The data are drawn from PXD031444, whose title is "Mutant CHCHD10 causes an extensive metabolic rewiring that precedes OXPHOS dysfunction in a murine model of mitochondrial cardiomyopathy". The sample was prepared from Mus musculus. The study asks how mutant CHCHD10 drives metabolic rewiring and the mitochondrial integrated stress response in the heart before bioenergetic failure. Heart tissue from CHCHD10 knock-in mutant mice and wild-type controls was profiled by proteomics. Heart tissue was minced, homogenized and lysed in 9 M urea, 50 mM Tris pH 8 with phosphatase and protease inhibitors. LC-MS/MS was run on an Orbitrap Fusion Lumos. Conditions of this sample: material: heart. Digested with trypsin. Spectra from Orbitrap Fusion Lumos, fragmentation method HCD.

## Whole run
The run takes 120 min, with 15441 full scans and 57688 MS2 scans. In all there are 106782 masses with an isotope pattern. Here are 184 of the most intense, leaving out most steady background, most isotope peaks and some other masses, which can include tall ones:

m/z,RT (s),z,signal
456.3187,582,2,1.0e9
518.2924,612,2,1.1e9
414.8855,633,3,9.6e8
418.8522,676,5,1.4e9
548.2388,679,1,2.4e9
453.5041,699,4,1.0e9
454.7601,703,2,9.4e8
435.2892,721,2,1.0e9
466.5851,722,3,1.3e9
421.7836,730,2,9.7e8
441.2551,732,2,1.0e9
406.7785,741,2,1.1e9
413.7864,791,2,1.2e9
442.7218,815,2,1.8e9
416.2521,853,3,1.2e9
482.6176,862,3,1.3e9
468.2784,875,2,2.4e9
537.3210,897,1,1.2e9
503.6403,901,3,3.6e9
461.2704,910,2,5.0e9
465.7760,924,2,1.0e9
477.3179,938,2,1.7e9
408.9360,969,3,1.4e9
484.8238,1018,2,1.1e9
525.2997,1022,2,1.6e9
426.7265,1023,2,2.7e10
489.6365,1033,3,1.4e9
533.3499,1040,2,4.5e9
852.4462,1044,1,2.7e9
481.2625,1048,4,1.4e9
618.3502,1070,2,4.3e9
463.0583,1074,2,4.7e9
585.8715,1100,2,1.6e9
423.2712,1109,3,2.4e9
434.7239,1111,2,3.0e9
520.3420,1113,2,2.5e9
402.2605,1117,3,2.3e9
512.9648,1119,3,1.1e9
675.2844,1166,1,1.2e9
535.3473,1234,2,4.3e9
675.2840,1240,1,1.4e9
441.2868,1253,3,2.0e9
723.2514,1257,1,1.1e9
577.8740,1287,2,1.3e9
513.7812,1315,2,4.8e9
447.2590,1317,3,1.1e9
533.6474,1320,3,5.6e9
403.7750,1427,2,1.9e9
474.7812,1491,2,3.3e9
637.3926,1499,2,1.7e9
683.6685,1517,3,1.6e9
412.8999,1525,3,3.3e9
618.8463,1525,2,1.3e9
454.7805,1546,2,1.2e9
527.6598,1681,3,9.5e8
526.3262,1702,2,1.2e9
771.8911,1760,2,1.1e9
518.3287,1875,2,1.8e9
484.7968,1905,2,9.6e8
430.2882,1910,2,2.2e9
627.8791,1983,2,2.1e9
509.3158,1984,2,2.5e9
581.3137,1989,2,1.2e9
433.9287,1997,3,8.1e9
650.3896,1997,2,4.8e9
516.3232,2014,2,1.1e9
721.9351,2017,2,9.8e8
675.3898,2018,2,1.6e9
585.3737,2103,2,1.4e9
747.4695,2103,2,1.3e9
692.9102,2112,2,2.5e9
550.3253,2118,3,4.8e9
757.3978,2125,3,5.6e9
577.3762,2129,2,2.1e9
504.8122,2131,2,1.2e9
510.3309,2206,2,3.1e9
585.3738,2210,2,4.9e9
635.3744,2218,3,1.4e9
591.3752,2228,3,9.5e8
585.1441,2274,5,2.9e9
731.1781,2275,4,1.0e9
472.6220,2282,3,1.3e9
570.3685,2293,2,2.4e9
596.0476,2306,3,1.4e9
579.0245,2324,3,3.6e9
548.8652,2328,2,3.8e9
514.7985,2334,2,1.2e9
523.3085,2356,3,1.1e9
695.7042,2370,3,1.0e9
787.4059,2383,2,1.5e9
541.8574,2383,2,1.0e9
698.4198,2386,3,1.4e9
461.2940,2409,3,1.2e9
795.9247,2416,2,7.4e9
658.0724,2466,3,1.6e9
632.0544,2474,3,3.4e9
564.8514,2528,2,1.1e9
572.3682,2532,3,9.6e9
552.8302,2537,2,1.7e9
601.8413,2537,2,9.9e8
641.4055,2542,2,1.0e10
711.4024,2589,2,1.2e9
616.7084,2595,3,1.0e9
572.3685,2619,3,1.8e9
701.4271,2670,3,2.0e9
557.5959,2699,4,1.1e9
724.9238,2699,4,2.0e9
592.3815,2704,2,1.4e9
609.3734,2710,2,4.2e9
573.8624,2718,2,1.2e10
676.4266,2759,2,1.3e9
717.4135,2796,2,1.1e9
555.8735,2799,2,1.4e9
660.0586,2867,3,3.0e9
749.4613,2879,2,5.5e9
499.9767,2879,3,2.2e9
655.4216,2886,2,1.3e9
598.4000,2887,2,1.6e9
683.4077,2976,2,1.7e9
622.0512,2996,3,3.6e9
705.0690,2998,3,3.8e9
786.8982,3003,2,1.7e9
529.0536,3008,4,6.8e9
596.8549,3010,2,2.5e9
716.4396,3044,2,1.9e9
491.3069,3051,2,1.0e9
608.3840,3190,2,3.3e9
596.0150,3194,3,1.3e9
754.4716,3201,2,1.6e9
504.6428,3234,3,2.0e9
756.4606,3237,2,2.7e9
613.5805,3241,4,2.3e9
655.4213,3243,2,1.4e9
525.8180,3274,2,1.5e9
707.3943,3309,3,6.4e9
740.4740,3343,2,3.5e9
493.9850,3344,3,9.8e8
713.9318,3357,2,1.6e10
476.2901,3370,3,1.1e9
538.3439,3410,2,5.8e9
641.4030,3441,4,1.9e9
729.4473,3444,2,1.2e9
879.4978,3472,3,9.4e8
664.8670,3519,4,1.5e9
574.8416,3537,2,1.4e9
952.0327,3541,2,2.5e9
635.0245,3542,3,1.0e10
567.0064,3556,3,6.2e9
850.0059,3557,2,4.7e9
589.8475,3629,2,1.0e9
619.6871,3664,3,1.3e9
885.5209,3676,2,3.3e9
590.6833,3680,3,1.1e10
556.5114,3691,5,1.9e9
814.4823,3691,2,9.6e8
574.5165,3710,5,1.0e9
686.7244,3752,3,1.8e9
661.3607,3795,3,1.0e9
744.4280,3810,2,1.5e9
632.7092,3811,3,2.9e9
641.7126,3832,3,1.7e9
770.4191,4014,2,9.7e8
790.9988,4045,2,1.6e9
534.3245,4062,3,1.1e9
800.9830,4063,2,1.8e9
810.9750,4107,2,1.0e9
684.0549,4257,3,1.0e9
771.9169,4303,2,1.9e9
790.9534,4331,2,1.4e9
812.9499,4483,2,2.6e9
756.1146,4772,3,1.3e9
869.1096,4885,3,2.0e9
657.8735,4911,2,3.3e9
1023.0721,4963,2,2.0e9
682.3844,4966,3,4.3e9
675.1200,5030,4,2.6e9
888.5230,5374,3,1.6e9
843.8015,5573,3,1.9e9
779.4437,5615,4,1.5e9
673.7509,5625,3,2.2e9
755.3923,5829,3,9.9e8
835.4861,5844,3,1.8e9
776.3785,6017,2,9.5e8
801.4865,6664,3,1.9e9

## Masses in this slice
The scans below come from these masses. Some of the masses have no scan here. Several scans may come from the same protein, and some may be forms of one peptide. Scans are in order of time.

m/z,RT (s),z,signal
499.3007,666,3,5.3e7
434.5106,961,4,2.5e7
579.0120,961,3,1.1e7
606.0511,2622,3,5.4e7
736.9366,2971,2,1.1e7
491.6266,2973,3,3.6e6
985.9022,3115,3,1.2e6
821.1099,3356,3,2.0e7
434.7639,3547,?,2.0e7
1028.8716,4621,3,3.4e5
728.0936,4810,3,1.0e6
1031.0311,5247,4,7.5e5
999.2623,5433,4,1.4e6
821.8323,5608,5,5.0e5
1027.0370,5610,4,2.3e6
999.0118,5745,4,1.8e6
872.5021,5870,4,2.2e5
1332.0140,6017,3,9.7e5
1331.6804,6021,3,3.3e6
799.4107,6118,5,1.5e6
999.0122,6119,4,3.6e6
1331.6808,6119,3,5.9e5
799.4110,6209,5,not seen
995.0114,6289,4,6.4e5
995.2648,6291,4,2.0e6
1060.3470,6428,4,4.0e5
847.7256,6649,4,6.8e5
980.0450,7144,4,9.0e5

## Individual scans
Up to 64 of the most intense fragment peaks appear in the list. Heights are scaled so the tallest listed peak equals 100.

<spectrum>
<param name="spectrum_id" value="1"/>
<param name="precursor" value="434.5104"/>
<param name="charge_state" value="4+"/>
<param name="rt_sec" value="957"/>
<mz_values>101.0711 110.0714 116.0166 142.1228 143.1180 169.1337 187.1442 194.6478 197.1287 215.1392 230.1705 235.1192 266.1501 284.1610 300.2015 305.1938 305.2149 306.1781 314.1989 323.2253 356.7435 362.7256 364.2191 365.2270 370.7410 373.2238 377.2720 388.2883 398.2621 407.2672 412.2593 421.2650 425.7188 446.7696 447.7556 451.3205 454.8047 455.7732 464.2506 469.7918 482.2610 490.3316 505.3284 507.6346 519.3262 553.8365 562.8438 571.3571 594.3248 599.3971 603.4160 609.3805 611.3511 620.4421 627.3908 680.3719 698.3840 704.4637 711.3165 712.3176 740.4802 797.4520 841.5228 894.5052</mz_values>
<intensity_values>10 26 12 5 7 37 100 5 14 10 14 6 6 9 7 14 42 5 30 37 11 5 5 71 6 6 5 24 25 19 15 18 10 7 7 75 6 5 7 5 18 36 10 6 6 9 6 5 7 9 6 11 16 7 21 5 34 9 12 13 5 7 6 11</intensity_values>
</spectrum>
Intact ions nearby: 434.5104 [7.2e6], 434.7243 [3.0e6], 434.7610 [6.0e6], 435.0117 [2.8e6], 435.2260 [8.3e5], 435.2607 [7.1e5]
Matched peaks:
451.3205	y1 +K(tmtpro)
611.3511	y2 +C(cam)
306.1781	y2++
698.3840	y3 +S
797.4520	y4 +V
894.5052	y5 +P
447.7556	y5++
507.6346	y8+++ +GK(tmtpro)H
215.1392	b2 +TL
704.4637	b4 +GK(tmtpro)
841.5228	b5 +H
421.2650	b5++
469.7918	b6++ +P
519.3262	b7++ +V
562.8438	b8++ +S
594.3248	y2-NH3
680.3719	y3-H2O
197.1287	b2-H2O
412.2593	b5-H2O++
553.8365	b8-H2O++
187.1442	a2
266.1501	PVS-H2O internal
284.1610	PVS internal
603.4160	LGK(tmtpro) internal
627.3908	GK(tmtpro)H internal
740.4802	LGK(tmtpro)H internal
110.0714	imm H
305.2149	intact tag
Top candidate: TLGK(tmtpro)HPVSC(cam)K(tmtpro)
Assignment confidence: 0.99

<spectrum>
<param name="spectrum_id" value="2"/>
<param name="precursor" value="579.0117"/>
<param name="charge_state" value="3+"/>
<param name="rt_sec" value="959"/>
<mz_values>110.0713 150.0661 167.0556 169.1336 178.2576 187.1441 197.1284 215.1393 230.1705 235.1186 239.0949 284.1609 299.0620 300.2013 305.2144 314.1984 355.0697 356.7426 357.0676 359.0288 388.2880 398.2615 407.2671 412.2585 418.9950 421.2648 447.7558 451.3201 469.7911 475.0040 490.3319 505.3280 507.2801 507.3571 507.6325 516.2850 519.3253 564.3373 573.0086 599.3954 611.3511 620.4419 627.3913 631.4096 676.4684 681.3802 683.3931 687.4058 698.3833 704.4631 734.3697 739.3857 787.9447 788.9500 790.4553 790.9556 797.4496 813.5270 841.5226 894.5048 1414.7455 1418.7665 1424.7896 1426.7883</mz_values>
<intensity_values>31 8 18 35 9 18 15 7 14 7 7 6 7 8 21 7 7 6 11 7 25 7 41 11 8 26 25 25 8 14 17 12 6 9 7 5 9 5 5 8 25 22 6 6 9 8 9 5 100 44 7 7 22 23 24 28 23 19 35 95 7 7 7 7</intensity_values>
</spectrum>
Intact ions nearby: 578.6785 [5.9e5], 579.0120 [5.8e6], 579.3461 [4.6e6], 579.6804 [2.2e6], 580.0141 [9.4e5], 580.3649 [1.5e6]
The same neutral mass as scan 1, at another charge and at about the same time. Recurring here: scan 1's b7++, y1, y2, y3, y4, y5, y5++ and y8+++.
Matched peaks:
451.3201	y1 +K(tmtpro)
611.3511	y2 +C(cam)
698.3833	y3 +S
797.4496	y4 +V
894.5048	y5 +P
447.7558	y5++
516.2850	y6++ +H
507.6325	y8+++ +GK(tmtpro)
215.1393	b2 +TL
704.4631	b4 +GK(tmtpro)
841.5226	b5 +H
421.2648	b5++
469.7911	b6++ +P
519.3253	b7++ +V
507.2801	y6-H2O++
197.1284	b2-H2O
412.2585	b5-H2O++
187.1441	a2
676.4684	a4
813.5270	a5
573.0086	parent-H2O+++
235.1186	HP internal
284.1609	PVS internal
490.3319	GK(tmtpro) internal
627.3913	GK(tmtpro)H internal
110.0713	imm H
305.2144	intact tag
Top candidate: TLGK(tmtpro)HPVSC(cam)K(tmtpro)
Assignment confidence: 0.99

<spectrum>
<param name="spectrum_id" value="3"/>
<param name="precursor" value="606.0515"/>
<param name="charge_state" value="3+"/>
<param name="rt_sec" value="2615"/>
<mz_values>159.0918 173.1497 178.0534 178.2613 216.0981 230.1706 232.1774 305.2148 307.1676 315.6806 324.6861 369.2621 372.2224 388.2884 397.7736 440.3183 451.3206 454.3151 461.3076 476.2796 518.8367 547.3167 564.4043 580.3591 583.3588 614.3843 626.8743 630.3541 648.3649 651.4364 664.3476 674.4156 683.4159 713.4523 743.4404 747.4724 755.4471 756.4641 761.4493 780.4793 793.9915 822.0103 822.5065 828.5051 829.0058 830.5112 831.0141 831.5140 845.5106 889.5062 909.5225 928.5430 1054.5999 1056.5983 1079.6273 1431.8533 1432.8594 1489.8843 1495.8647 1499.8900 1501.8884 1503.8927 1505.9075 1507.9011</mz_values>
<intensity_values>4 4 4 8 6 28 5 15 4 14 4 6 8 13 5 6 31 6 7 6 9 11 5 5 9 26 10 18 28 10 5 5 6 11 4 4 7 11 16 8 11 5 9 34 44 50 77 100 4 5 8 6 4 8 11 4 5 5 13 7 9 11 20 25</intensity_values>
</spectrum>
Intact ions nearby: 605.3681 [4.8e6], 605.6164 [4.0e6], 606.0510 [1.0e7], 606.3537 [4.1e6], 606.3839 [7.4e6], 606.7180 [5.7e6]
Matched peaks:
451.3206	y1 +K(tmtpro)
564.4043	y2 +L
651.4364	y3 +S
780.4793	y4 +E
909.5225	y5 +E
1079.6273	y7 +GI
369.2621	b1++ +(tmtpro)-K(tmtpro)
397.7736	b2++ +G
454.3151	b3++ +I
518.8367	b4++ +E
583.3588	b5++ +E
626.8743	b6++ +S
683.4159	b7++ +L
674.4156	b7-H2O++
305.2148	intact tag
Top candidate: (tmtpro)-K(tmtpro)GIEESLK(tmtpro)
Assignment confidence: 0.99

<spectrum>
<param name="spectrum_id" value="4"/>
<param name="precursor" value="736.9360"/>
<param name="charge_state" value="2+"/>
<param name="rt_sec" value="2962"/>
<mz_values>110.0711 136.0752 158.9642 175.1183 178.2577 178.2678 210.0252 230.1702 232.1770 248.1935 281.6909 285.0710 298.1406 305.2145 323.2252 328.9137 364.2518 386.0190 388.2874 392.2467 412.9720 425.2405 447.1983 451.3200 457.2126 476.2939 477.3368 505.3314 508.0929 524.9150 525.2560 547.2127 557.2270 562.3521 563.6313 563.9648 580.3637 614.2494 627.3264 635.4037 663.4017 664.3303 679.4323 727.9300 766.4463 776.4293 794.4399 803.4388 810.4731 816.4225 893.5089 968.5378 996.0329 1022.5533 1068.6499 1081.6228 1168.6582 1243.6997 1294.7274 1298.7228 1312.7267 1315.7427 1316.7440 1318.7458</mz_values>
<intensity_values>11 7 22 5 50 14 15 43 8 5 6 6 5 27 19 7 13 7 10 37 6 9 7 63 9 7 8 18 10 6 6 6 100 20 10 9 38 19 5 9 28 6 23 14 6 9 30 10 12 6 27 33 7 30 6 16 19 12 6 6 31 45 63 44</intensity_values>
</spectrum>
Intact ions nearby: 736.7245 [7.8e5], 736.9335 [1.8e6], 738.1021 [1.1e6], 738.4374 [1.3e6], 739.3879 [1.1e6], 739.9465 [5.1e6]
Matched peaks:
451.3200	y1 +K(tmtpro)
580.3637	y2 +E
679.4323	y3 +V
810.4731	y4 +M
968.5378	y6 +GT
1081.6228	y7 +I
392.2467	b1 +(tmtpro)-S
505.3314	b2 +I
562.3521	b3 +G
663.4017	b4 +T
794.4399	b5 +M
893.5089	b6 +V
1022.5533	b7 +E
776.4293	b5-H2O
364.2518	a1
477.3368	a2
635.4037	a4
766.4463	a5
727.9300	parent-H2O++
305.2145	intact tag
Top candidate: (tmtpro)-SIGTMVEK(tmtpro)
Assignment confidence: 0.99

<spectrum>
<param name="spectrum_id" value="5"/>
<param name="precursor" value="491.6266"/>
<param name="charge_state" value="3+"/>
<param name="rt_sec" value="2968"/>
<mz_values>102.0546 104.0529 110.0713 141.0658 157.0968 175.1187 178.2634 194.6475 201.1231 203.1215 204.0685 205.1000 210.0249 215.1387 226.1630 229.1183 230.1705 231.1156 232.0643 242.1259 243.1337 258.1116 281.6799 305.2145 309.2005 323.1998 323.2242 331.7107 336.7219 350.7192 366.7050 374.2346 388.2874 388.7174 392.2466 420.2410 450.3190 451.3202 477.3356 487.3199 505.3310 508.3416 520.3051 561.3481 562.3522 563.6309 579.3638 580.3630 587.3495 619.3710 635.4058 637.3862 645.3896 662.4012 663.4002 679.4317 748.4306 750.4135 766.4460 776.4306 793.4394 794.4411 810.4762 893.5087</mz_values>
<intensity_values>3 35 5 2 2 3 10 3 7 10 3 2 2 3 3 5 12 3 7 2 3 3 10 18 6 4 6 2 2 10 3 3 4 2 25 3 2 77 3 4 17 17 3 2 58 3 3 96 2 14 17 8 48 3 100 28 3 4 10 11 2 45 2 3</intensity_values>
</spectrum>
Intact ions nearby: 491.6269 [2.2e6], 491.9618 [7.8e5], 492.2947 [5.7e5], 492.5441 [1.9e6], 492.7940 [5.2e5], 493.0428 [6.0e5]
Same neutral mass as scan 4, at another charge and at about the same time. The peaks in common include that scan's b3, b4, b5, b6, y1, y2, y3 and y4.
Matched peaks:
451.3202	y1 +K(tmtpro)
226.1630	y1++
580.3630	y2 +E
679.4317	y3 +V
810.4762	y4 +M
392.2466	b1 +(tmtpro)-S
505.3310	b2 +I
562.3522	b3 +G
663.4002	b4 +T
794.4411	b5 +M
893.5087	b6 +V
281.6799	y2-H2O++
662.4012	y3-NH3
793.4394	y4-NH3
487.3199	b2-H2O
645.3896	b4-H2O
776.4306	b5-H2O
477.3356	a2
635.4058	a4
766.4460	a5
201.1231	VE-CO internal
203.1215	MV-CO internal
229.1183	VE internal
231.1156	MV internal
102.0546	imm E
104.0529	imm M
305.2145	intact tag
Top candidate: (tmtpro)-SIGTMVEK(tmtpro)
Assignment confidence: 0.99

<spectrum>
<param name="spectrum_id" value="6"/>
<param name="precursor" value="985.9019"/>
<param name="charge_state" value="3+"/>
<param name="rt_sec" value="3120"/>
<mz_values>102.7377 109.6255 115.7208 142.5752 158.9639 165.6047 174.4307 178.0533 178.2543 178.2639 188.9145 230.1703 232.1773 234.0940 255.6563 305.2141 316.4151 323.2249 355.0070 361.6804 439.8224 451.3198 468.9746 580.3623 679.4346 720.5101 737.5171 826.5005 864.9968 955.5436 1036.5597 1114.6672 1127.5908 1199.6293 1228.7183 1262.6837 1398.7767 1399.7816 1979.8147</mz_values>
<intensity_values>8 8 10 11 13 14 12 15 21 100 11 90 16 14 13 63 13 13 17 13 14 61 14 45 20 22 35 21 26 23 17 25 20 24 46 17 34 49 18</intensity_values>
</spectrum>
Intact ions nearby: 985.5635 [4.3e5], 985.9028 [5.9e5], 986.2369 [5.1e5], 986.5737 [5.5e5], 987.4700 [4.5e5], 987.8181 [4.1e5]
Matched peaks:
451.3198	y1 +K(tmtpro)
580.3623	y2 +E
679.4346	y3 +V
826.5005	y4 +F
955.5436	y5 +E
1127.5908	y7 +GD
1036.5597	y13++
737.5171	b1 +(tmtpro)-K(tmtpro)
1114.6672	b4 +FTE
1228.7183	b5 +N
305.2141	intact tag
Top candidate: (tmtpro)-K(tmtpro)FTENPK(tmtpro)AGDEFVEK(tmtpro)
Assignment confidence: 0.99

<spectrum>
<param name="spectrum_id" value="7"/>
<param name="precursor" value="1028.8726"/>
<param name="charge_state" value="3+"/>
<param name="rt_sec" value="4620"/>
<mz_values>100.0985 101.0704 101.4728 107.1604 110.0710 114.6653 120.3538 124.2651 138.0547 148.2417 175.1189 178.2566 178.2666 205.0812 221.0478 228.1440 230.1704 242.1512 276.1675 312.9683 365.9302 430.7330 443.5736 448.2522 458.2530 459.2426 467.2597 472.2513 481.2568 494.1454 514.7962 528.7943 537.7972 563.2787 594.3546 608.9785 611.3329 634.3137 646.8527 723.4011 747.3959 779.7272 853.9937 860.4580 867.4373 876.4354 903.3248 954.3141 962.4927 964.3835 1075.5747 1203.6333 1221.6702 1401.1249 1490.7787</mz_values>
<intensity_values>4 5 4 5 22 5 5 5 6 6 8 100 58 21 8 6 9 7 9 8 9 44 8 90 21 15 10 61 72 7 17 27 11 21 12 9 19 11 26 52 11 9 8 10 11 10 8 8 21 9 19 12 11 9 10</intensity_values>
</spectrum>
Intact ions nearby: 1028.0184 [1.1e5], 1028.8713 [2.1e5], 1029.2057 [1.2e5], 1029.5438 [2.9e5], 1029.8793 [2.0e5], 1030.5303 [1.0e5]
Matched peaks:
175.1189	y1 +R
276.1675	y2 +T
448.2522	y4 +AT
563.2787	y5 +N(deam)
634.3137	y6 +A
747.3959	y7 +I
962.4927	y9 +TN
1075.5747	y10 +I
1203.6333	y11 +Q
1490.7787	y14 +SSL
594.3546	b3 +(tmtpro)-FAA
723.4011	b4 +E
860.4580	b5 +H
430.7330	b5++
481.2568	b6++ +T
537.7972	b7++ +I
1221.6702	b8 +F
611.3329	b8++
646.8527	b9++ +A
472.2513	b6-H2O++
528.7943	b7-H2O++
876.4354	b14-NH3++
242.1512	LQ internal
101.0704	imm Q
110.0710	imm H
Top candidate: (tmtpro)-FAAEHTIFASNTSSLQITNIAN(deam)ATTR
Assignment confidence: 0.99

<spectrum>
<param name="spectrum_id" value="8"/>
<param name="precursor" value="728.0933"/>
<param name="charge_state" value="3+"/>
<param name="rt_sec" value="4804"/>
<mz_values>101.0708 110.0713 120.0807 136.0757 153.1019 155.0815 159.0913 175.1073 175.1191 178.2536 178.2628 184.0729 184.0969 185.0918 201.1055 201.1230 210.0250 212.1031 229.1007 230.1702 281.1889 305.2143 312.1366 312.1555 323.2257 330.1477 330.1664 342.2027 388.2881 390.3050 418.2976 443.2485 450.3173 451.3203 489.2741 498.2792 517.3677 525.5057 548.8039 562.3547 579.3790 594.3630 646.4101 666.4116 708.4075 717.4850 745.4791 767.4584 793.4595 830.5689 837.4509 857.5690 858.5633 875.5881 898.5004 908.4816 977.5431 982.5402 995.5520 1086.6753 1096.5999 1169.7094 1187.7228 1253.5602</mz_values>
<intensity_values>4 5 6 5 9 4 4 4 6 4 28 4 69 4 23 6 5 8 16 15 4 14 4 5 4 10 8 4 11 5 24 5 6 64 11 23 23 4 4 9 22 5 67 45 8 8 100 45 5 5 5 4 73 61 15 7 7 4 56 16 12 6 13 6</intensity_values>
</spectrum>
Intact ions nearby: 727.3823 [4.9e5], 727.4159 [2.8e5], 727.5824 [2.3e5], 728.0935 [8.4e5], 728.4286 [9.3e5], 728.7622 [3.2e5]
Matched peaks:
451.3203	y1 +K(tmtpro)
579.3790	y2 +Q
666.4116	y3 +S
767.4584	y4 +T
898.5004	y5 +M
995.5520	y6 +P
498.2792	y6++
1096.5999	y7 +T
548.8039	y7++
418.2976	b1 +(tmtpro)-L
517.3677	b2 +V
646.4101	b3 +E
745.4791	b4 +V
858.5633	b5 +I
1086.6753	b6 +K(succ)
1187.7228	b7 +T
594.3630	b7++
708.4075	b9++ +PM
562.3547	y2-NH3
977.5431	y6-H2O
489.2741	y6-H2O++
1169.7094	b7-H2O
390.3050	a1
717.4850	a4
830.5689	a5
201.1055	PM-CO internal
229.1007	PM internal
312.1366	TPM-H2O internal
312.1555	K(succ)T-H2O internal
330.1477	TPM internal
330.1664	K(succ)T internal
342.2027	IK(succ) internal
443.2485	IK(succ)T internal
101.0708	imm Q
305.2143	intact tag
Top candidate: (tmtpro)-LVEVIK(succ)TPMTSQK(tmtpro)
Assignment confidence: 0.90

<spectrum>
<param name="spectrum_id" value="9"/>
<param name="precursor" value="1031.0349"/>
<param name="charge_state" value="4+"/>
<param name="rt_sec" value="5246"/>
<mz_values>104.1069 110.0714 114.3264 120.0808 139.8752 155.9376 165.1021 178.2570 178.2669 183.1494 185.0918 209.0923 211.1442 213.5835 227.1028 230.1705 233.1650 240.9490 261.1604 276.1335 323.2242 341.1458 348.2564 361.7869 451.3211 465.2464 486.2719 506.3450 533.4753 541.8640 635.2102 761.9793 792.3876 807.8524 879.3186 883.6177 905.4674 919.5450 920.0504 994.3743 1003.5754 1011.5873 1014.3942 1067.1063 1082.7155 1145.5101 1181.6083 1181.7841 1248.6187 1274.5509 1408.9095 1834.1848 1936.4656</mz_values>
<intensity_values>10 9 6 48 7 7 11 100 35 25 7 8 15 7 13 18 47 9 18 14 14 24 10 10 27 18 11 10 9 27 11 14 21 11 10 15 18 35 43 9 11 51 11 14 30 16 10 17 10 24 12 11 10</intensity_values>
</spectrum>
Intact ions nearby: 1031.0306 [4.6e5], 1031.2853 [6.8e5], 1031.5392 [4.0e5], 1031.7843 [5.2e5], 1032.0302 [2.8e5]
Matched peaks:
451.3211	y1 +K(tmtpro)
883.6177	y2 +K(tmtpro)
506.3450	y3++ +Q
1082.7155	y4 +A
541.8640	y4++
1181.7841	y5 +V
1408.9095	y7 +NL
761.9793	y8++ +N
919.5450	y11++ +PSM
1011.5873	y13++ +PS
261.1604	b2 +FI
1145.5101	b9
1274.5509	b10 +E
807.8524	b13++ +PEN
1067.1063	y14-NH3++
233.1650	a2
183.1494	PL-CO internal
185.0918	PS internal
209.0923	EP-H2O internal
211.1442	PL internal
227.1028	EP internal
276.1335	FQ internal
341.1458	PEN internal
486.2719	PLFQ internal
110.0714	imm H
120.0808	imm F
920.0504	y11++ isotope
Top candidate: FILDGWHEM(ox)EPENPLFQPSPSMNNLVAQK(tmtpro)K(tmtpro)
Assignment confidence: 0.50
Next best: FILDGW(ox)HEMEPENPLFQPSPSMNNLVAQK(tmtpro)K(tmtpro) (confidence 0.25); FILDGWH(ox)EMEPENPLFQPSPSMNNLVAQK(tmtpro)K(tmtpro) (confidence 0.10)

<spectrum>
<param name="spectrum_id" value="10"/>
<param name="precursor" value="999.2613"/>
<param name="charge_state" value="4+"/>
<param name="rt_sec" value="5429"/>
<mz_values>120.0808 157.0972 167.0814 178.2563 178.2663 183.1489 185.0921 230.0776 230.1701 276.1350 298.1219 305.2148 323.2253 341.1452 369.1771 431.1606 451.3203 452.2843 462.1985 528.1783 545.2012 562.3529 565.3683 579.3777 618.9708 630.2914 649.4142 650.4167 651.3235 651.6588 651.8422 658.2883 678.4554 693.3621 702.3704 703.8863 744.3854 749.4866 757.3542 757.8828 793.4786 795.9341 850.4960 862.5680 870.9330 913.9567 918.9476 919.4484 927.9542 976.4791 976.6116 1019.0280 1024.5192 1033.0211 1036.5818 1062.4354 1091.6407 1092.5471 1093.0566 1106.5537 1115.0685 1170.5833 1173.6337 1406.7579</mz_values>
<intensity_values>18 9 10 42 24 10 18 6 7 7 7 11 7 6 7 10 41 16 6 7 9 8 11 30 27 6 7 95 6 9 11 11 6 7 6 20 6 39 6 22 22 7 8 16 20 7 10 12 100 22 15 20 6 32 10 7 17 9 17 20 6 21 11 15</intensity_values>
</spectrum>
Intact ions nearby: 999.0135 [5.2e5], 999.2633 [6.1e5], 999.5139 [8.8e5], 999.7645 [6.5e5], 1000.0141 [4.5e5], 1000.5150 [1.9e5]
Matched peaks:
451.3203	y1 +K(tmtpro)
579.3777	y2 +Q
650.4167	y3 +A
749.4866	y4 +V
862.5680	y5 +L
976.6116	y6 +N
1091.6407	y7 +N(deam)
1406.7579	y10 +PSM
703.8863	y10++
795.9341	y12++ +PS
452.2843	b1 +(tmtpro)-F
565.3683	b2 +I
678.4554	b3 +L
793.4786	b4 +D
850.4960	b5 +G
1036.5818	b6 +W
1173.6337	b7 +H
651.8422	b8++ +E
562.3529	y2-NH3
341.1452	PEN internal
369.1771	PSPS internal
431.1606	PSMN(deam) internal
545.2012	PSMN(deam)N internal
658.2883	PSMN(deam)NL internal
120.0808	imm F
305.2148	intact tag
Top candidate: (tmtpro)-FILDGWHEM(ox)EPENPLFQPSPSMN(deam)NLVAQK(tmtpro)
Assignment confidence: 0.80
Next best: (tmtpro)-FILDGWHEMEP(ox)ENPLFQPSPSMN(deam)NLVAQK(tmtpro) (confidence 0.05); (tmtpro)-FILDGWHEMEPENP(ox)LFQPSPSMN(deam)NLVAQK(tmtpro) (confidence 0.05)

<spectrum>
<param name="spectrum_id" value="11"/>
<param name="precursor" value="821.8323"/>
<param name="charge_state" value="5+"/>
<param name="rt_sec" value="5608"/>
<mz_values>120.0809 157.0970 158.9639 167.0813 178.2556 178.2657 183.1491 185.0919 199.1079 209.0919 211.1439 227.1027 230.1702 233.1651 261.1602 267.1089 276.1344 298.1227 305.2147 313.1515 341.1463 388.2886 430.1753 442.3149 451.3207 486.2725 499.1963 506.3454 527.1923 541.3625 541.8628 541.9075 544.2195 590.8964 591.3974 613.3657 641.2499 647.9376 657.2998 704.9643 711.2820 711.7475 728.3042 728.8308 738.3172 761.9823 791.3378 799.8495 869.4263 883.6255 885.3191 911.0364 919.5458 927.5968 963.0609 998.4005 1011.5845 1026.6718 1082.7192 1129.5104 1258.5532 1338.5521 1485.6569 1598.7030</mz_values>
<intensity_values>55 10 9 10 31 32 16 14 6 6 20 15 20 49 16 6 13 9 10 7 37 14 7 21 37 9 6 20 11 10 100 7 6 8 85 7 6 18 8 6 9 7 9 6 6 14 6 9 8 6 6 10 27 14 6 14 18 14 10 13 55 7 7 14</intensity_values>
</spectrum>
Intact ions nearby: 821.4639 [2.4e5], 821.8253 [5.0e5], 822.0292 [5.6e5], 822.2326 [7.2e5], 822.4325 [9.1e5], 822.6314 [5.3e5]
Matched peaks:
451.3207	y1 +K(tmtpro)
883.6255	y2 +K(tmtpro)
442.3149	y2++
506.3454	y3++ +Q
1082.7192	y4 +A
541.8628	y4++
591.3974	y5++ +V
647.9376	y6++ +L
704.9643	y7++ +N
761.9823	y8++ +N
919.5458	y11++ +PSM
613.3657	y11+++
963.0609	y12++ +S
1011.5845	y13++ +P
261.1602	b2 +FI
869.4263	b7
1129.5104	b9 +EM
1258.5532	b10 +E
1598.7030	b13 +PEN
799.8495	b13++
911.0364	y11-NH3++
791.3378	b13-NH3++
233.1651	a2
157.0970	PS-CO internal
167.0813	PS-H2O internal
183.1491	PL-CO internal
185.0919	PS internal
199.1079	EP-CO internal
209.0919	EP-H2O internal
211.1439	PL internal
227.1027	EP internal
267.1089	HE internal
276.1344	FQ internal
313.1515	QPS internal
341.1463	PEN internal
430.1753	PSMN internal
486.2725	PLFQ internal
527.1923	HEME internal
544.2195	PSMNN internal
657.2998	PSMNNL internal
120.0809	imm F
305.2147	intact tag
Top candidate: FILDGWHEMEPENPLFQPSPSMNNLVAQK(tmtpro)K(tmtpro)
Assignment confidence: 0.99

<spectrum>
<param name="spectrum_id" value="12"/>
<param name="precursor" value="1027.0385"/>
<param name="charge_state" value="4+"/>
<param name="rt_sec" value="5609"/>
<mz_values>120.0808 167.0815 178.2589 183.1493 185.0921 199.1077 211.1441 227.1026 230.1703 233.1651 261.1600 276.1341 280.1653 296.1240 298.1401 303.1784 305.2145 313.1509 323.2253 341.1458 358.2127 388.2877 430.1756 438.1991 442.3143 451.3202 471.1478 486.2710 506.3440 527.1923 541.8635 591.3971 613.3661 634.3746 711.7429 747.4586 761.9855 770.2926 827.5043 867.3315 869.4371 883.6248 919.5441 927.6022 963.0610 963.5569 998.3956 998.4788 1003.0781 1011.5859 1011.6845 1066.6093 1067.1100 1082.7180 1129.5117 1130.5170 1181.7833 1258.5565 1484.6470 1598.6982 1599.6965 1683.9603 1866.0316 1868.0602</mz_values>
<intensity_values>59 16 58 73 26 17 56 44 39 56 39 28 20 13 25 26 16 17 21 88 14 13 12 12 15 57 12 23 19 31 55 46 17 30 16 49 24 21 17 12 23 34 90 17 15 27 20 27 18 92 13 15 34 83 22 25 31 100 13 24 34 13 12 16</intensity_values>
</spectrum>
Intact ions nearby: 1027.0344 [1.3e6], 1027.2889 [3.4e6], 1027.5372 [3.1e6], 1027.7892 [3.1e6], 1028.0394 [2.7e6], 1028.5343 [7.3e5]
The same neutral mass as scan 11, at another charge and at about the same time. The peaks in common include scan 11's y4, y4++, y5++, y8++, y11++, y11+++, y12++ and y13++.
Matched peaks:
451.3202	y1 +K(tmtpro)
883.6248	y2 +K(tmtpro)
442.3143	y2++
1011.6845	y3 +Q
506.3440	y3++
1082.7180	y4 +A
541.8635	y4++
1181.7833	y5 +V
591.3971	y5++
761.9855	y8++ +NNL
827.5043	y9++ +M
919.5441	y11++ +PS
613.3661	y11+++
963.0610	y12++ +S
1011.5859	y13++ +P
261.1600	b2 +FI
869.4371	b7
998.4788	b8 +E
1129.5117	b9 +M
1258.5565	b10 +E
1484.6470	b12 +PE
1598.6982	b13 +N
1003.0781	y13-NH3++
1066.6093	y14-H2O++
1067.1100	y14-NH3++
233.1651	a2
167.0815	PS-H2O internal
183.1493	PL-CO internal
185.0921	PS internal
199.1077	EP-CO internal
211.1441	PL internal
227.1026	EP internal
276.1341	FQ internal
313.1509	QPS internal
341.1458	PEN internal
358.2127	PLF internal
430.1756	PSMN internal
438.1991	PENP internal
486.2710	PLFQ internal
527.1923	HEME internal
120.0808	imm F
305.2145	intact tag
963.5569	y12++ isotope
1130.5170	b9 isotope
1599.6965	b13 isotope
Top candidate: FILDGWHEMEPENPLFQPSPSMNNLVAQK(tmtpro)K(tmtpro)
Assignment confidence: 0.99

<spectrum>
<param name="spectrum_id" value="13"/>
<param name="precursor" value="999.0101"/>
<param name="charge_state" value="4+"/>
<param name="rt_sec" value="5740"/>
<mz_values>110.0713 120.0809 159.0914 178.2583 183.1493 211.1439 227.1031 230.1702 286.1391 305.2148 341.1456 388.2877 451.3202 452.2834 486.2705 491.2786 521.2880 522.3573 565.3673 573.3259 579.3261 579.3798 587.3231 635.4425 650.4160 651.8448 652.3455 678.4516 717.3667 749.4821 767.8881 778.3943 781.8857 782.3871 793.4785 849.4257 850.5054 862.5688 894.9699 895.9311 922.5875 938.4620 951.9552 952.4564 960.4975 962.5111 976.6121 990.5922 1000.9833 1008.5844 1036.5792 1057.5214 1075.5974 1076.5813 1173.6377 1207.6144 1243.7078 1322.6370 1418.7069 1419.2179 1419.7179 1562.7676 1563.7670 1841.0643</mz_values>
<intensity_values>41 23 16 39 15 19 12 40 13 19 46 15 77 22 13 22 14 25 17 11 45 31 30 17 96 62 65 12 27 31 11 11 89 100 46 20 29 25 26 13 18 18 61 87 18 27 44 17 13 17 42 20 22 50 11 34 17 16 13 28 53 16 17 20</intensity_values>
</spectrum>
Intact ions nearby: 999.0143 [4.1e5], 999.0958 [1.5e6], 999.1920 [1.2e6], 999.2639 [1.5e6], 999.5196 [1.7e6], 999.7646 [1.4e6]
Matched peaks:
451.3202	y1 +K(tmtpro)
579.3798	y2 +Q
650.4160	y3 +A
749.4821	y4 +V
862.5688	y5 +L
976.6121	y6 +N
452.2834	b1 +(tmtpro)-F
565.3673	b2 +I
678.4516	b3 +L
793.4785	b4 +D
850.5054	b5 +G
1036.5792	b6 +W
1173.6377	b7 +H
587.3231	b7++
651.8448	b8++ +E
717.3667	b9++ +M
1562.7676	b10 +E
781.8857	b10++
951.9552	b13++ +PEN
1207.6144	y19-NH3++
1563.7670	y24-NH3++
1008.5844	a6
183.1493	PL-CO internal
211.1439	PL internal
227.1031	EP internal
286.1391	LDG internal
341.1456	PEN internal
486.2705	PLFQ internal
110.0713	imm H
120.0809	imm F
159.0914	imm W
305.2148	intact tag
652.3455	b8++ isotope
782.3871	b10++ isotope
952.4564	b13++ isotope
Top candidate: (tmtpro)-FILDGWHEMEPENPLFQPSPSM(ox)NNLVAQK(tmtpro)
Assignment confidence: 0.99
Likely also present: (tmtpro)-TDEQALLSSILAK(tmtpro) (2+), giving b2 521.2880, y2 522.3573, y3 635.4425, b4 778.3943, b5 849.4257, y6 922.5875, b6 962.5111, b7 1075.5974

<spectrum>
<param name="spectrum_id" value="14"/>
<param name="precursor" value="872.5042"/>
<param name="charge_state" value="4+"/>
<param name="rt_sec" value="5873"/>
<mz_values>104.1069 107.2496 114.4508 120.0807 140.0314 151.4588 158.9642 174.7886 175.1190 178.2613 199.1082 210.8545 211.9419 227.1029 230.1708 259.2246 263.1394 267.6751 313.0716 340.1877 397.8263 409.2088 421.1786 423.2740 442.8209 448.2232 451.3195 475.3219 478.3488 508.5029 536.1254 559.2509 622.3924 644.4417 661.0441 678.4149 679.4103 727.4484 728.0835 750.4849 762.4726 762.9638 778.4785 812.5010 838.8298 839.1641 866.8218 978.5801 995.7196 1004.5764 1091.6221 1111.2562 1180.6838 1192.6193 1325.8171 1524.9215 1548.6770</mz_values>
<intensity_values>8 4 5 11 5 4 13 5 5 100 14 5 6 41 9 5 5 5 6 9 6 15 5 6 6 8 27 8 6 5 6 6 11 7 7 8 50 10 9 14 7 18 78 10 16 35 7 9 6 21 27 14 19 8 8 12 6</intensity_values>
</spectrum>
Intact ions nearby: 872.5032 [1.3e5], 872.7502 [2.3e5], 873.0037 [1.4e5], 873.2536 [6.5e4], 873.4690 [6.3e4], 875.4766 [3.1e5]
Matched peaks:
451.3195	y1 +K(tmtpro)
1325.8171	y6
727.4484	y7++ +Q
1524.9215	y8 +A
762.9638	y8++
812.5010	y9++ +V
978.5801	y12++ +GFQ
1091.6221	y14++ +PE
728.0835	y14+++
475.3219	b2 +(tmtpro)-GL
622.3924	b3 +F
679.4103	b4 +G
778.4785	b5 +V
1004.5764	b7 +PE
750.4849	a5
340.1877	PEL internal
559.2509	PEGFQ internal
120.0807	imm F
Top candidate: (tmtpro)-GLFGVPELSTPEGFQVAQEEALK(tmtpro)K(tmtpro)
Assignment confidence: 0.90

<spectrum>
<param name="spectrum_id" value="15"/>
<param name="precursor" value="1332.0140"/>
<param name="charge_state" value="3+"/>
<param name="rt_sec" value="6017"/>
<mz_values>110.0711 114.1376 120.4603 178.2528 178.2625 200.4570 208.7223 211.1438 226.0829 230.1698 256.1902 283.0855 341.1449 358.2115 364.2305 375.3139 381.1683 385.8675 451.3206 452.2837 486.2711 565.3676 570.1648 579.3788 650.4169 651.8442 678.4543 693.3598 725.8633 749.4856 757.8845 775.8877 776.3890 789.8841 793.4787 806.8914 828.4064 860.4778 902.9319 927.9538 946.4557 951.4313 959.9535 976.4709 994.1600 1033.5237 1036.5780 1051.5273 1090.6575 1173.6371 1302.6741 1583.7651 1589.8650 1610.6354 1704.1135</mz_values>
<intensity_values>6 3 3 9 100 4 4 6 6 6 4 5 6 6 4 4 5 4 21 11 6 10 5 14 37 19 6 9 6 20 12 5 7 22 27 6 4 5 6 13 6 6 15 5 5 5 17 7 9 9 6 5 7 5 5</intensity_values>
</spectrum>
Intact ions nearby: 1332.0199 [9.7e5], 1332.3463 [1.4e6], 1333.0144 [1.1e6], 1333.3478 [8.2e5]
Matched peaks:
451.3206	y1 +K(tmtpro)
579.3788	y2 +Q
650.4169	y3 +A
749.4856	y4 +V
1090.6575	y7 +NNL
1589.8650	y12
452.2837	b1 +(tmtpro)-F
565.3676	b2 +I
678.4543	b3 +L
793.4787	b4 +D
1036.5780	b6 +GW
1173.6371	b7 +H
1302.6741	b8 +E
651.8442	b8++
789.8841	b10++ +M(ox)E
902.9319	b12++ +PE
959.9535	b13++ +N
951.4313	b13-NH3++
211.1438	PL internal
341.1449	PEN internal
358.2115	PLF internal
381.1683	GWH internal
486.2711	PLFQ internal
110.0711	imm H
Top candidate: (tmtpro)-FILDGWHEM(ox)EPENPLFQPSPSMNNLVAQK(tmtpro) as its M+1 isotope
Assignment confidence: 0.98

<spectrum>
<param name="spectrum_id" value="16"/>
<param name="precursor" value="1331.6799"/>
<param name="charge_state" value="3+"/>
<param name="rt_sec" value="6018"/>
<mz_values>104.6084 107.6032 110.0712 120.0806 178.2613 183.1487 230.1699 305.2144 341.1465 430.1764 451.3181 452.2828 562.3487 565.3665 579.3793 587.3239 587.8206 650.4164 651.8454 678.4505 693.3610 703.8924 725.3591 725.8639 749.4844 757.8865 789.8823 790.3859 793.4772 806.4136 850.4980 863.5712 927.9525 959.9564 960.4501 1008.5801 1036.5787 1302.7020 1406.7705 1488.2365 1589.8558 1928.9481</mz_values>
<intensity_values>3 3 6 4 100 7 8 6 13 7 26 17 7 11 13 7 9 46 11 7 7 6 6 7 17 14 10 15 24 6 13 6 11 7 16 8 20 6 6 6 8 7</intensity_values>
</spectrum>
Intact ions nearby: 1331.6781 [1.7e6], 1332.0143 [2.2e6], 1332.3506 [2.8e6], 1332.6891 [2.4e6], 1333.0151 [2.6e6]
Same neutral mass as scan 13, at another charge, but 5 min later. A modification may sit on another residue here, which would move the fragments between the two sites. Recurring here: scan 13's b5, b6, b7++, b8++, y1, y2, y3 and y4.
Matched peaks:
451.3181	y1 +K(tmtpro)
579.3793	y2 +Q
650.4164	y3 +A
749.4844	y4 +V
1589.8558	y12
452.2828	b1 +(tmtpro)-F
565.3665	b2 +I
678.4505	b3 +L
793.4772	b4 +D
850.4980	b5 +G
1036.5787	b6 +W
587.3239	b7++ +H
651.8454	b8++ +E
725.3591	b9++ +M(ox)
789.8823	b10++ +E
959.9564	b13++ +PEN
562.3487	y2-NH3
1008.5801	a6
341.1465	PEN internal
430.1764	PSMN internal
110.0712	imm H
120.0806	imm F
305.2144	intact tag
587.8206	b7++ isotope
725.8639	b9++ isotope
790.3859	b10++ isotope
Top candidate: (tmtpro)-FILDGWHEM(ox)EPENPLFQPSPSMNNLVAQK(tmtpro)
Assignment confidence: 0.99

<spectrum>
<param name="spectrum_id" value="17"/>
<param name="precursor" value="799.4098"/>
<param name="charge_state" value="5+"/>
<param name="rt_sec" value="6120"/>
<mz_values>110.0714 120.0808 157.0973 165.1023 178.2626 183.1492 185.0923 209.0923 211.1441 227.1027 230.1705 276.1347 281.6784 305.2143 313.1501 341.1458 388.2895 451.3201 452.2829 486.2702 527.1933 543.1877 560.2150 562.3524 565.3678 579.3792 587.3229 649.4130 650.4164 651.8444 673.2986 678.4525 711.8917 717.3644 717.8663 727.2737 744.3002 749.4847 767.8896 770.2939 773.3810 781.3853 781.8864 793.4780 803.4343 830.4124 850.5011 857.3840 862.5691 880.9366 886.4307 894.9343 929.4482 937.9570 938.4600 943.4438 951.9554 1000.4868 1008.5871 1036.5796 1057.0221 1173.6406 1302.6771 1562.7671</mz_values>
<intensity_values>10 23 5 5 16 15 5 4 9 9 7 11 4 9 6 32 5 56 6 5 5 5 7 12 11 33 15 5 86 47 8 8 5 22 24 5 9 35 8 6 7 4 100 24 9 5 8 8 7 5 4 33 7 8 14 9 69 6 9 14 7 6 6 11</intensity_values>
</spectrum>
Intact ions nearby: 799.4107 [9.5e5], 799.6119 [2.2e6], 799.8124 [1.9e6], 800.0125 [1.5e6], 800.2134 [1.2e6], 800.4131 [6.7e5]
Same neutral mass as scan 13, in a different charge state, but 6 min later. Recurring here: that scan's b10, b10++, b13++, y1, y2, y3, y4 and y5.
Matched peaks:
451.3201	y1 +K(tmtpro)
579.3792	y2 +Q
650.4164	y3 +A
749.4847	y4 +V
862.5691	y5 +L
803.4343	y12++
452.2829	b1 +(tmtpro)-F
565.3678	b2 +I
678.4525	b3 +L
793.4780	b4 +D
850.5011	b5 +G
1036.5796	b6 +W
1173.6406	b7 +H
587.3229	b7++
1302.6771	b8 +E
651.8444	b8++
717.3644	b9++ +M
1562.7671	b10 +E
781.8864	b10++
830.4124	b11++ +P
894.9343	b12++ +E
951.9554	b13++ +N
1000.4868	b14++ +P
1057.0221	b15++ +L
562.3524	y2-NH3
281.6784	y2-NH3++
943.4438	b13-NH3++
1008.5871	a6
157.0973	PS-CO internal
183.1492	PL-CO internal
185.0923	PS internal
209.0923	EP-H2O internal
211.1441	PL internal
227.1027	EP internal
276.1347	FQ internal
313.1501	QPS internal
341.1458	PEN internal
486.2702	PLFQ internal
527.1933	HEME internal
560.2150	PSM(ox)NN internal
673.2986	PSM(ox)NNL internal
110.0714	imm H
120.0808	imm F
305.2143	intact tag
717.8663	b9++ isotope
Top candidate: (tmtpro)-FILDGWHEMEPENPLFQPSPSM(ox)NNLVAQK(tmtpro)
Assignment confidence: 0.99

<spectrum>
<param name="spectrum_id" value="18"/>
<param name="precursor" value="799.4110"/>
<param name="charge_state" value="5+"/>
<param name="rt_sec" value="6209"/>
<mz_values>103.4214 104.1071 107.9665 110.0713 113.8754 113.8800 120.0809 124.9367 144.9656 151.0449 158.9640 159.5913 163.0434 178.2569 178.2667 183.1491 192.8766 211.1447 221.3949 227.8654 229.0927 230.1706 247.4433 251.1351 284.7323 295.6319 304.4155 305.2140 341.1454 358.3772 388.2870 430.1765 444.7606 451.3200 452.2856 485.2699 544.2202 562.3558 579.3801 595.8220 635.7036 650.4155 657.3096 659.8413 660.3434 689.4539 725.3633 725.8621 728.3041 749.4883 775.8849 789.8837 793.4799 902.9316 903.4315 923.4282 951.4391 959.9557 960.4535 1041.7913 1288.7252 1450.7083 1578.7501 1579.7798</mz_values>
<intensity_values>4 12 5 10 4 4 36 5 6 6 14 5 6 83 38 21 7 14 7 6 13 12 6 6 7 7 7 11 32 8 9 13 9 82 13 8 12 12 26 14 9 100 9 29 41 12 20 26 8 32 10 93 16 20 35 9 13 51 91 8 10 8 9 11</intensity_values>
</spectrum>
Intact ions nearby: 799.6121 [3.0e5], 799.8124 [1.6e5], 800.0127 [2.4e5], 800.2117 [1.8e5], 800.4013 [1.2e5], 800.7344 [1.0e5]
Same neutral mass as scan 16, at another charge, but 3 min later. The peaks in common include that scan's b4, b9++, b10++, b13++, y1, y2, y3 and y4.
Matched peaks:
451.3200	y1 +K(tmtpro)
579.3801	y2 +Q
650.4155	y3 +A
749.4883	y4 +V
452.2856	b1 +(tmtpro)-F
793.4799	b4 +ILD
725.3633	b9++
1578.7501	b10 +E
789.8837	b10++
902.9316	b12++ +PE
959.9557	b13++ +N
562.3558	y2-NH3
951.4391	b13-NH3++
183.1491	PL-CO internal
211.1447	PL internal
229.0927	NN internal
341.1454	PEN internal
430.1765	PSMN internal
544.2202	PSMNN internal
110.0713	imm H
120.0809	imm F
305.2140	intact tag
725.8621	b9++ isotope
903.4315	b12++ isotope
960.4535	b13++ isotope
Top candidate: (tmtpro)-FILDGWHEM(ox)EPENPLFQPSPSMNNLVAQK(tmtpro)
Assignment confidence: 0.80
Next best: (tmtpro)-FILDGW(ox)HEMEPENPLFQPSPSMNNLVAQK(tmtpro) (confidence 0.05)

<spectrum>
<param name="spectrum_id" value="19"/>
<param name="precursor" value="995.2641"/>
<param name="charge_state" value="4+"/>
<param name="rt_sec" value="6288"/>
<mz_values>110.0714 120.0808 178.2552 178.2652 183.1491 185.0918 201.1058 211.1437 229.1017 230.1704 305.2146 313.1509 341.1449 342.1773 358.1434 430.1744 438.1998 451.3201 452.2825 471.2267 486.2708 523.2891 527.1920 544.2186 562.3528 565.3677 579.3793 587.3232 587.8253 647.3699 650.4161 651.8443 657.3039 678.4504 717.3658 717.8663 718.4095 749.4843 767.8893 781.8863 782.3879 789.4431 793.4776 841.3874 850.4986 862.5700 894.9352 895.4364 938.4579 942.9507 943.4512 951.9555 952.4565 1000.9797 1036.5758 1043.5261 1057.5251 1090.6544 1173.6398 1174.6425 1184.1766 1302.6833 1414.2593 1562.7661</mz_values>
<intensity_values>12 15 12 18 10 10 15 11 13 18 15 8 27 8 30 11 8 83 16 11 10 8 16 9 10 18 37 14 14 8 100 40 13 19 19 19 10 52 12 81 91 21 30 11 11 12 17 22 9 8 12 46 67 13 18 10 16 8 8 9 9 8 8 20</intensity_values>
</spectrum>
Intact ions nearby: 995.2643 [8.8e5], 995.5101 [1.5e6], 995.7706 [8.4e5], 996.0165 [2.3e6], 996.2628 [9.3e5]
Matched peaks:
451.3201	y1 +K(tmtpro)
579.3793	y2 +Q
650.4161	y3 +A
749.4843	y4 +V
862.5700	y5 +L
1090.6544	y7 +NN
452.2825	b1 +(tmtpro)-F
565.3677	b2 +I
678.4504	b3 +L
793.4776	b4 +D
850.4986	b5 +G
1036.5758	b6 +W
1173.6398	b7 +H
587.3232	b7++
1302.6833	b8 +E
651.8443	b8++
717.3658	b9++ +M
1562.7661	b10 +E
781.8863	b10++
894.9352	b12++ +PE
951.9555	b13++ +N
562.3528	y2-NH3
942.9507	b13-H2O++
943.4512	b13-NH3++
183.1491	PL-CO internal
185.0918	PS internal
211.1437	PL internal
313.1509	QPS internal
341.1449	PEN internal
342.1773	NNL internal
358.1434	MEP internal
430.1744	PSMN internal
438.1998	PENP internal
486.2708	PLFQ internal
527.1920	HEME internal
544.2186	PSMNN internal
657.3039	PSMNNL internal
110.0714	imm H
120.0808	imm F
305.2146	intact tag
587.8253	b7++ isotope
717.8663	b9++ isotope
782.3879	b10++ isotope
895.4364	b12++ isotope
952.4565	b13++ isotope
1174.6425	b7 isotope
Top candidate: (tmtpro)-FILDGWHEMEPENPLFQPSPSMNNLVAQK(tmtpro) as its M+1 isotope
Assignment confidence: 0.75
Next best: (tmtpro)-FILDGWHEMEPEN(deam)PLFQPSPSMNNLVAQK(tmtpro) (confidence 0.10)

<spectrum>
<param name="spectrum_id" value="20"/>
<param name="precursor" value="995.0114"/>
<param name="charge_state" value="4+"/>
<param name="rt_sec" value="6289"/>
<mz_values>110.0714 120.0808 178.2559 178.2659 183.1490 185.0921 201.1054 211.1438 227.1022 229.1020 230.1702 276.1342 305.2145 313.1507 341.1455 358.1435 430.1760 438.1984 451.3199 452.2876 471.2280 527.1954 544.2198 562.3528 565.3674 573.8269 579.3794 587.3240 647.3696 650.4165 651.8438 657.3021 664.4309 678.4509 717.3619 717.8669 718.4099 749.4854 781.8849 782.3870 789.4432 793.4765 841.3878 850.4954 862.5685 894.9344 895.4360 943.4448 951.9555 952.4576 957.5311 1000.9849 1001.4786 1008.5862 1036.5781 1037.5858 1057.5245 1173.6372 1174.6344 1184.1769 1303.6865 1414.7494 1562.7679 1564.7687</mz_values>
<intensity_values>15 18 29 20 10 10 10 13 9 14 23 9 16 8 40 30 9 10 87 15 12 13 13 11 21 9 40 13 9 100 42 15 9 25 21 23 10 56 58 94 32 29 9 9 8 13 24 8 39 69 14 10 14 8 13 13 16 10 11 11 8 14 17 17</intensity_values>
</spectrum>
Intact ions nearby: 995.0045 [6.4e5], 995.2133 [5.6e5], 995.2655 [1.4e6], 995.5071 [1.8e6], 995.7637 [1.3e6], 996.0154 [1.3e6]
Against scan 13, this peptide measures about 15.99 Da lighter. Shared peaks include scan 13's b10, b10++, b13++, y1, y2, y3, y4 and y5.
Matched peaks:
451.3199	y1 +K(tmtpro)
579.3794	y2 +Q
650.4165	y3 +A
749.4854	y4 +V
862.5685	y5 +L
452.2876	b1 +(tmtpro)-F
565.3674	b2 +I
678.4509	b3 +L
793.4765	b4 +D
850.4954	b5 +G
1036.5781	b6 +W
1173.6372	b7 +H
587.3240	b7++
651.8438	b8++ +E
717.3619	b9++ +M
1562.7679	b10 +E
781.8849	b10++
894.9344	b12++ +PE
951.9555	b13++ +N
562.3528	y2-NH3
943.4448	b13-NH3++
1008.5862	a6
183.1490	PL-CO internal
185.0921	PS internal
211.1438	PL internal
227.1022	EP internal
276.1342	FQ internal
313.1507	QPS internal
341.1455	PEN internal
358.1435	MEP internal
430.1760	PSMN internal
438.1984	PENP internal
527.1954	HEME internal
544.2198	PSMNN internal
657.3021	PSMNNL internal
110.0714	imm H
120.0808	imm F
305.2145	intact tag
717.8669	b9++ isotope
782.3870	b10++ isotope
895.4360	b12++ isotope
952.4576	b13++ isotope
1037.5858	b6 isotope
1174.6344	b7 isotope
Top candidate: (tmtpro)-FILDGWHEMEPENPLFQPSPSMNNLVAQK(tmtpro)
Assignment confidence: 0.99

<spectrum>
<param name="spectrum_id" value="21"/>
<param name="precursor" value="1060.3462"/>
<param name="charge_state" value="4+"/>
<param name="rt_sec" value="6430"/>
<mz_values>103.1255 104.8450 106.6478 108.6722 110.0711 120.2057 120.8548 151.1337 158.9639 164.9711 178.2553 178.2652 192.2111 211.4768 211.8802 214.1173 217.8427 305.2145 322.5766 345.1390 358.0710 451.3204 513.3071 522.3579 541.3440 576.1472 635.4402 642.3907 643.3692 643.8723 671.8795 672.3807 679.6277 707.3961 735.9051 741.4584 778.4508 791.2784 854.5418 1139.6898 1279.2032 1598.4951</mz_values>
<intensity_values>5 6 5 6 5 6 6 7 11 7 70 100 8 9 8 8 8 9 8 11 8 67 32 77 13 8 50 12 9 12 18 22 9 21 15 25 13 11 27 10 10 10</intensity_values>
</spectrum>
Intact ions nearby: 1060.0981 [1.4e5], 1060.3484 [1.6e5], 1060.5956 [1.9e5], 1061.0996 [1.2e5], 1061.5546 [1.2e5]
Matched peaks:
451.3204	y1 +K(tmtpro)
522.3579	y2 +A
635.4402	y3 +L
541.3440	b2 +(tmtpro)-HV
642.3907	b3 +T
741.4584	b4 +V
854.5418	b5 +I
513.3071	b8++ +GGG
643.3692	b10++ +LM(ox)
671.8795	b11++ +G
707.3961	b12++ +A
735.9051	b13++ +G
214.1173	AAA internal
345.1390	DQT internal
110.0711	imm H
305.2145	intact tag
643.8723	b10++ isotope
672.3807	b11++ isotope
Top candidate: (tmtpro)-HVTVIGGGLM(ox)GAGIAQVAAATGHTVVLVDQTEDILAK(tmtpro) as its M+1 isotope
Assignment confidence: 0.90

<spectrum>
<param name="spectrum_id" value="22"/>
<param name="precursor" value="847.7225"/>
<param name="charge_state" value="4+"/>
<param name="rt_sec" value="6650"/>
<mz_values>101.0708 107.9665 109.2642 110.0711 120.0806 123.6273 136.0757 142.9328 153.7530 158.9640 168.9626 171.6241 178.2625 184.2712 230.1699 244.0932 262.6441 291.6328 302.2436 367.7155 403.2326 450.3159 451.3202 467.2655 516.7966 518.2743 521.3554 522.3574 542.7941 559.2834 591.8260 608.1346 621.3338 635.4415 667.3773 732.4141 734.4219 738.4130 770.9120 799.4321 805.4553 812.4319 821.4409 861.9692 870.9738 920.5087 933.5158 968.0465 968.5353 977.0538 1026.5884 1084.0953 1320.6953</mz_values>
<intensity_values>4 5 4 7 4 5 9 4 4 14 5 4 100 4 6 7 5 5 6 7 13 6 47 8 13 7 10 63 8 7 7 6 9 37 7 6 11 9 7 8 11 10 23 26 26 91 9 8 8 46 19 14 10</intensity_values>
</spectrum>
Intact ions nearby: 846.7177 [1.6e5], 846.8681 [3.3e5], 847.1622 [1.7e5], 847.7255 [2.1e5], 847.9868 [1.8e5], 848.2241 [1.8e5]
Matched peaks:
451.3202	y1 +K(tmtpro)
522.3574	y2 +A
635.4415	y3 +L
621.3338	b4
734.4219	b5 +I
805.4553	b6 +A
933.5158	b7 +Q
770.9120	b14++
821.4409	b15++ +T
870.9738	b16++ +V
920.5087	b17++ +V
977.0538	b18++ +L
1026.5884	b19++ +V
1084.0953	b20++ +D
1320.6953	b24++
812.4319	b15-H2O++
861.9692	b16-H2O++
968.0465	b18-H2O++
968.5353	b18-NH3++
244.0932	DQ internal
101.0708	imm Q
110.0711	imm H
Top candidate: (tmtpro)-MGAGIAQVAAATGHTVVLVDQTEDILAK(tmtpro)
Assignment confidence: 0.99

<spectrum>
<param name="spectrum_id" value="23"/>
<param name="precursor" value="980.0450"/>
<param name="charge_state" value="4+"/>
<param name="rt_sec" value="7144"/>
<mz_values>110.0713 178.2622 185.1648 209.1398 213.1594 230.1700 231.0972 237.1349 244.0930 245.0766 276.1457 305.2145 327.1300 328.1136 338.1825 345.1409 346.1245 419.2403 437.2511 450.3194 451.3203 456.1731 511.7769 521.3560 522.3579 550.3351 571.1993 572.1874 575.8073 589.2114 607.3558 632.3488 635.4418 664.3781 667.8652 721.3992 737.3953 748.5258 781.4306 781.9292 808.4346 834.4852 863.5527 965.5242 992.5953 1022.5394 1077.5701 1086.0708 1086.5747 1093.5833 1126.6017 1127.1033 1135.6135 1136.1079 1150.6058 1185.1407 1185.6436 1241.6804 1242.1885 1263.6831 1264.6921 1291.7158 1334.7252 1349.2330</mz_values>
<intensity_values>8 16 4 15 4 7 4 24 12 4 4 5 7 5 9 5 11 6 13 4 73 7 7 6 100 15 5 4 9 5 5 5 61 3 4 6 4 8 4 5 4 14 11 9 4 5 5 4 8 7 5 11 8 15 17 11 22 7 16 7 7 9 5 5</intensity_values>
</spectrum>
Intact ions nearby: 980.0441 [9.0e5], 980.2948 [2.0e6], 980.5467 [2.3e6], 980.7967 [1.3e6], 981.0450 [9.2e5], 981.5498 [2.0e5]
Against scan 22, this peptide measures about 529.29 Da heavier. Shared peaks include that scan's y1, y2 and y3. Shifted by that mass, divided by the ion's charge: scan 22's b4 to 1150.6058 (b13 here), b6 to 1334.7252 (b15 here), b15++ to 1086.0708 (b24++ here), b16++ to 1135.6135 (b25++ here), b17++ to 1185.1407 (b26++ here).
Matched peaks:
451.3203	y1 +K(tmtpro)
522.3579	y2 +A
635.4418	y3 +L
748.5258	y4 +I
863.5527	y5 +D
992.5953	y6 +E
237.1349	b2 +HV
338.1825	b3 +T
437.2511	b4 +V
550.3351	b5 +I
607.3558	b6 +G
664.3781	b7 +G
721.3992	b8 +G
834.4852	b9 +L
965.5242	b10 +M
1022.5394	b11 +G
511.7769	b11++
1093.5833	b12 +A
1150.6058	b13 +G
575.8073	b13++
1263.6831	b14 +I
632.3488	b14++
1334.7252	b15 +A
667.8652	b15++
781.4306	b17++ +QV
1086.0708	b24++
1135.6135	b25++ +V
1185.1407	b26++ +V
1241.6804	b27++ +L
419.2403	b4-H2O
808.4346	b18-NH3++
1077.5701	b24-NH3++
1126.6017	b25-H2O++
1127.1033	b25-NH3++
209.1398	a2
185.1648	VI-CO internal
213.1594	VI internal
231.0972	TE internal
244.0930	DQ internal
245.0766	ED internal
327.1300	DQT-H2O internal
328.1136	TED-H2O internal
345.1409	DQT internal
346.1245	TED internal
110.0713	imm H
305.2145	intact tag
781.9292	b17++ isotope
1086.5747	b24++ isotope
1136.1079	b25++ isotope
1185.6436	b26++ isotope
1242.1885	b27++ isotope
1264.6921	b14 isotope
Top candidate: HVTVIGGGLMGAGIAQVAAATGHTVVLVDQTEDILAK(tmtpro)
Assignment confidence: 0.99

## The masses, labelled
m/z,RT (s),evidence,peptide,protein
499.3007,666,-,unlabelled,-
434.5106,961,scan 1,TLGK(tmtpro)HPVSC(cam)K(tmtpro),Hadh
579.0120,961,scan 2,TLGK(tmtpro)HPVSC(cam)K(tmtpro),Hadh
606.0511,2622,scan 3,(tmtpro)-K(tmtpro)GIEESLK(tmtpro),Hadh
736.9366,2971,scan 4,(tmtpro)-SIGTMVEK(tmtpro),Mipep
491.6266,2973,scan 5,(tmtpro)-SIGTMVEK(tmtpro),Mipep
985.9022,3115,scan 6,(tmtpro)-K(tmtpro)FTENPK(tmtpro)AGDEFVEK(tmtpro),Hadh
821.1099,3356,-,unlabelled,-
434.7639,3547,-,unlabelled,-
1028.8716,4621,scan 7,(tmtpro)-FAAEHTIFASNTSSLQITNIAN(deam)ATTR,Hadh
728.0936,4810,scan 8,(tmtpro)-LVEVIK(succ)TPMTSQK(tmtpro),Hadh
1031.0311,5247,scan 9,FILDGWHEM(ox)EPENPLFQPSPSMNNLVAQK(tmtpro)K(tmtpro) (site uncertain),Hadh
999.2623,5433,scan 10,(tmtpro)-FILDGWHEM(ox)EPENPLFQPSPSMN(deam)NLVAQK(tmtpro) (site uncertain),Hadh
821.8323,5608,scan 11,FILDGWHEMEPENPLFQPSPSMNNLVAQK(tmtpro)K(tmtpro),Hadh
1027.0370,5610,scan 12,FILDGWHEMEPENPLFQPSPSMNNLVAQK(tmtpro)K(tmtpro),Hadh
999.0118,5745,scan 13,(tmtpro)-FILDGWHEMEPENPLFQPSPSM(ox)NNLVAQK(tmtpro),Hadh
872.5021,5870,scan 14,(tmtpro)-GLFGVPELSTPEGFQVAQEEALK(tmtpro)K(tmtpro),Mipep
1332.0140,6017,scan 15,(tmtpro)-FILDGWHEM(ox)EPENPLFQPSPSMNNLVAQK(tmtpro) as its M+1 isotope,Hadh
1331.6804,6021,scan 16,(tmtpro)-FILDGWHEM(ox)EPENPLFQPSPSMNNLVAQK(tmtpro),Hadh
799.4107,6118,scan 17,(tmtpro)-FILDGWHEMEPENPLFQPSPSM(ox)NNLVAQK(tmtpro),Hadh
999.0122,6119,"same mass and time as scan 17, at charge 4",(tmtpro)-FILDGWHEMEPENPLFQPSPSM(ox)NNLVAQK(tmtpro),Hadh
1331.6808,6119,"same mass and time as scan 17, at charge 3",(tmtpro)-FILDGWHEMEPENPLFQPSPSM(ox)NNLVAQK(tmtpro),Hadh
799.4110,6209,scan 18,(tmtpro)-FILDGWHEM(ox)EPENPLFQPSPSMNNLVAQK(tmtpro) (site uncertain),Hadh
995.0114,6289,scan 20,(tmtpro)-FILDGWHEMEPENPLFQPSPSMNNLVAQK(tmtpro),Hadh
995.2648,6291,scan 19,(tmtpro)-FILDGWHEMEPENPLFQPSPSMNNLVAQK(tmtpro) as its M+1 isotope (uncertain),Hadh
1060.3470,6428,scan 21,(tmtpro)-HVTVIGGGLM(ox)GAGIAQVAAATGHTVVLVDQTEDILAK(tmtpro) as its M+1 isotope,Hadh
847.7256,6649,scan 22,(tmtpro)-MGAGIAQVAAATGHTVVLVDQTEDILAK(tmtpro),Hadh
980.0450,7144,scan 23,HVTVIGGGLMGAGIAQVAAATGHTVVLVDQTEDILAK(tmtpro),Hadh

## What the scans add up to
- Scans 1, 2, 3, 6, 7, 8, 9, 10, 11, 12, 13, 15, 16, 17, 18, 19, 20, 21, 22 and 23: 9 peptides of Hydroxyacyl-coenzyme A dehydrogenase, mitochondrial (Hadh, Q61425). These scans cover residues 29-65, 68-75, 81-95, 137-162, 180-192, 203-212 and 272-301 of its 314 residues.
- Scans 4, 5 and 14: 2 peptides of Mitochondrial intermediate peptidase (Mipep, A6H611). These scans cover residues 62-85 and 142-149 of its 711 residues.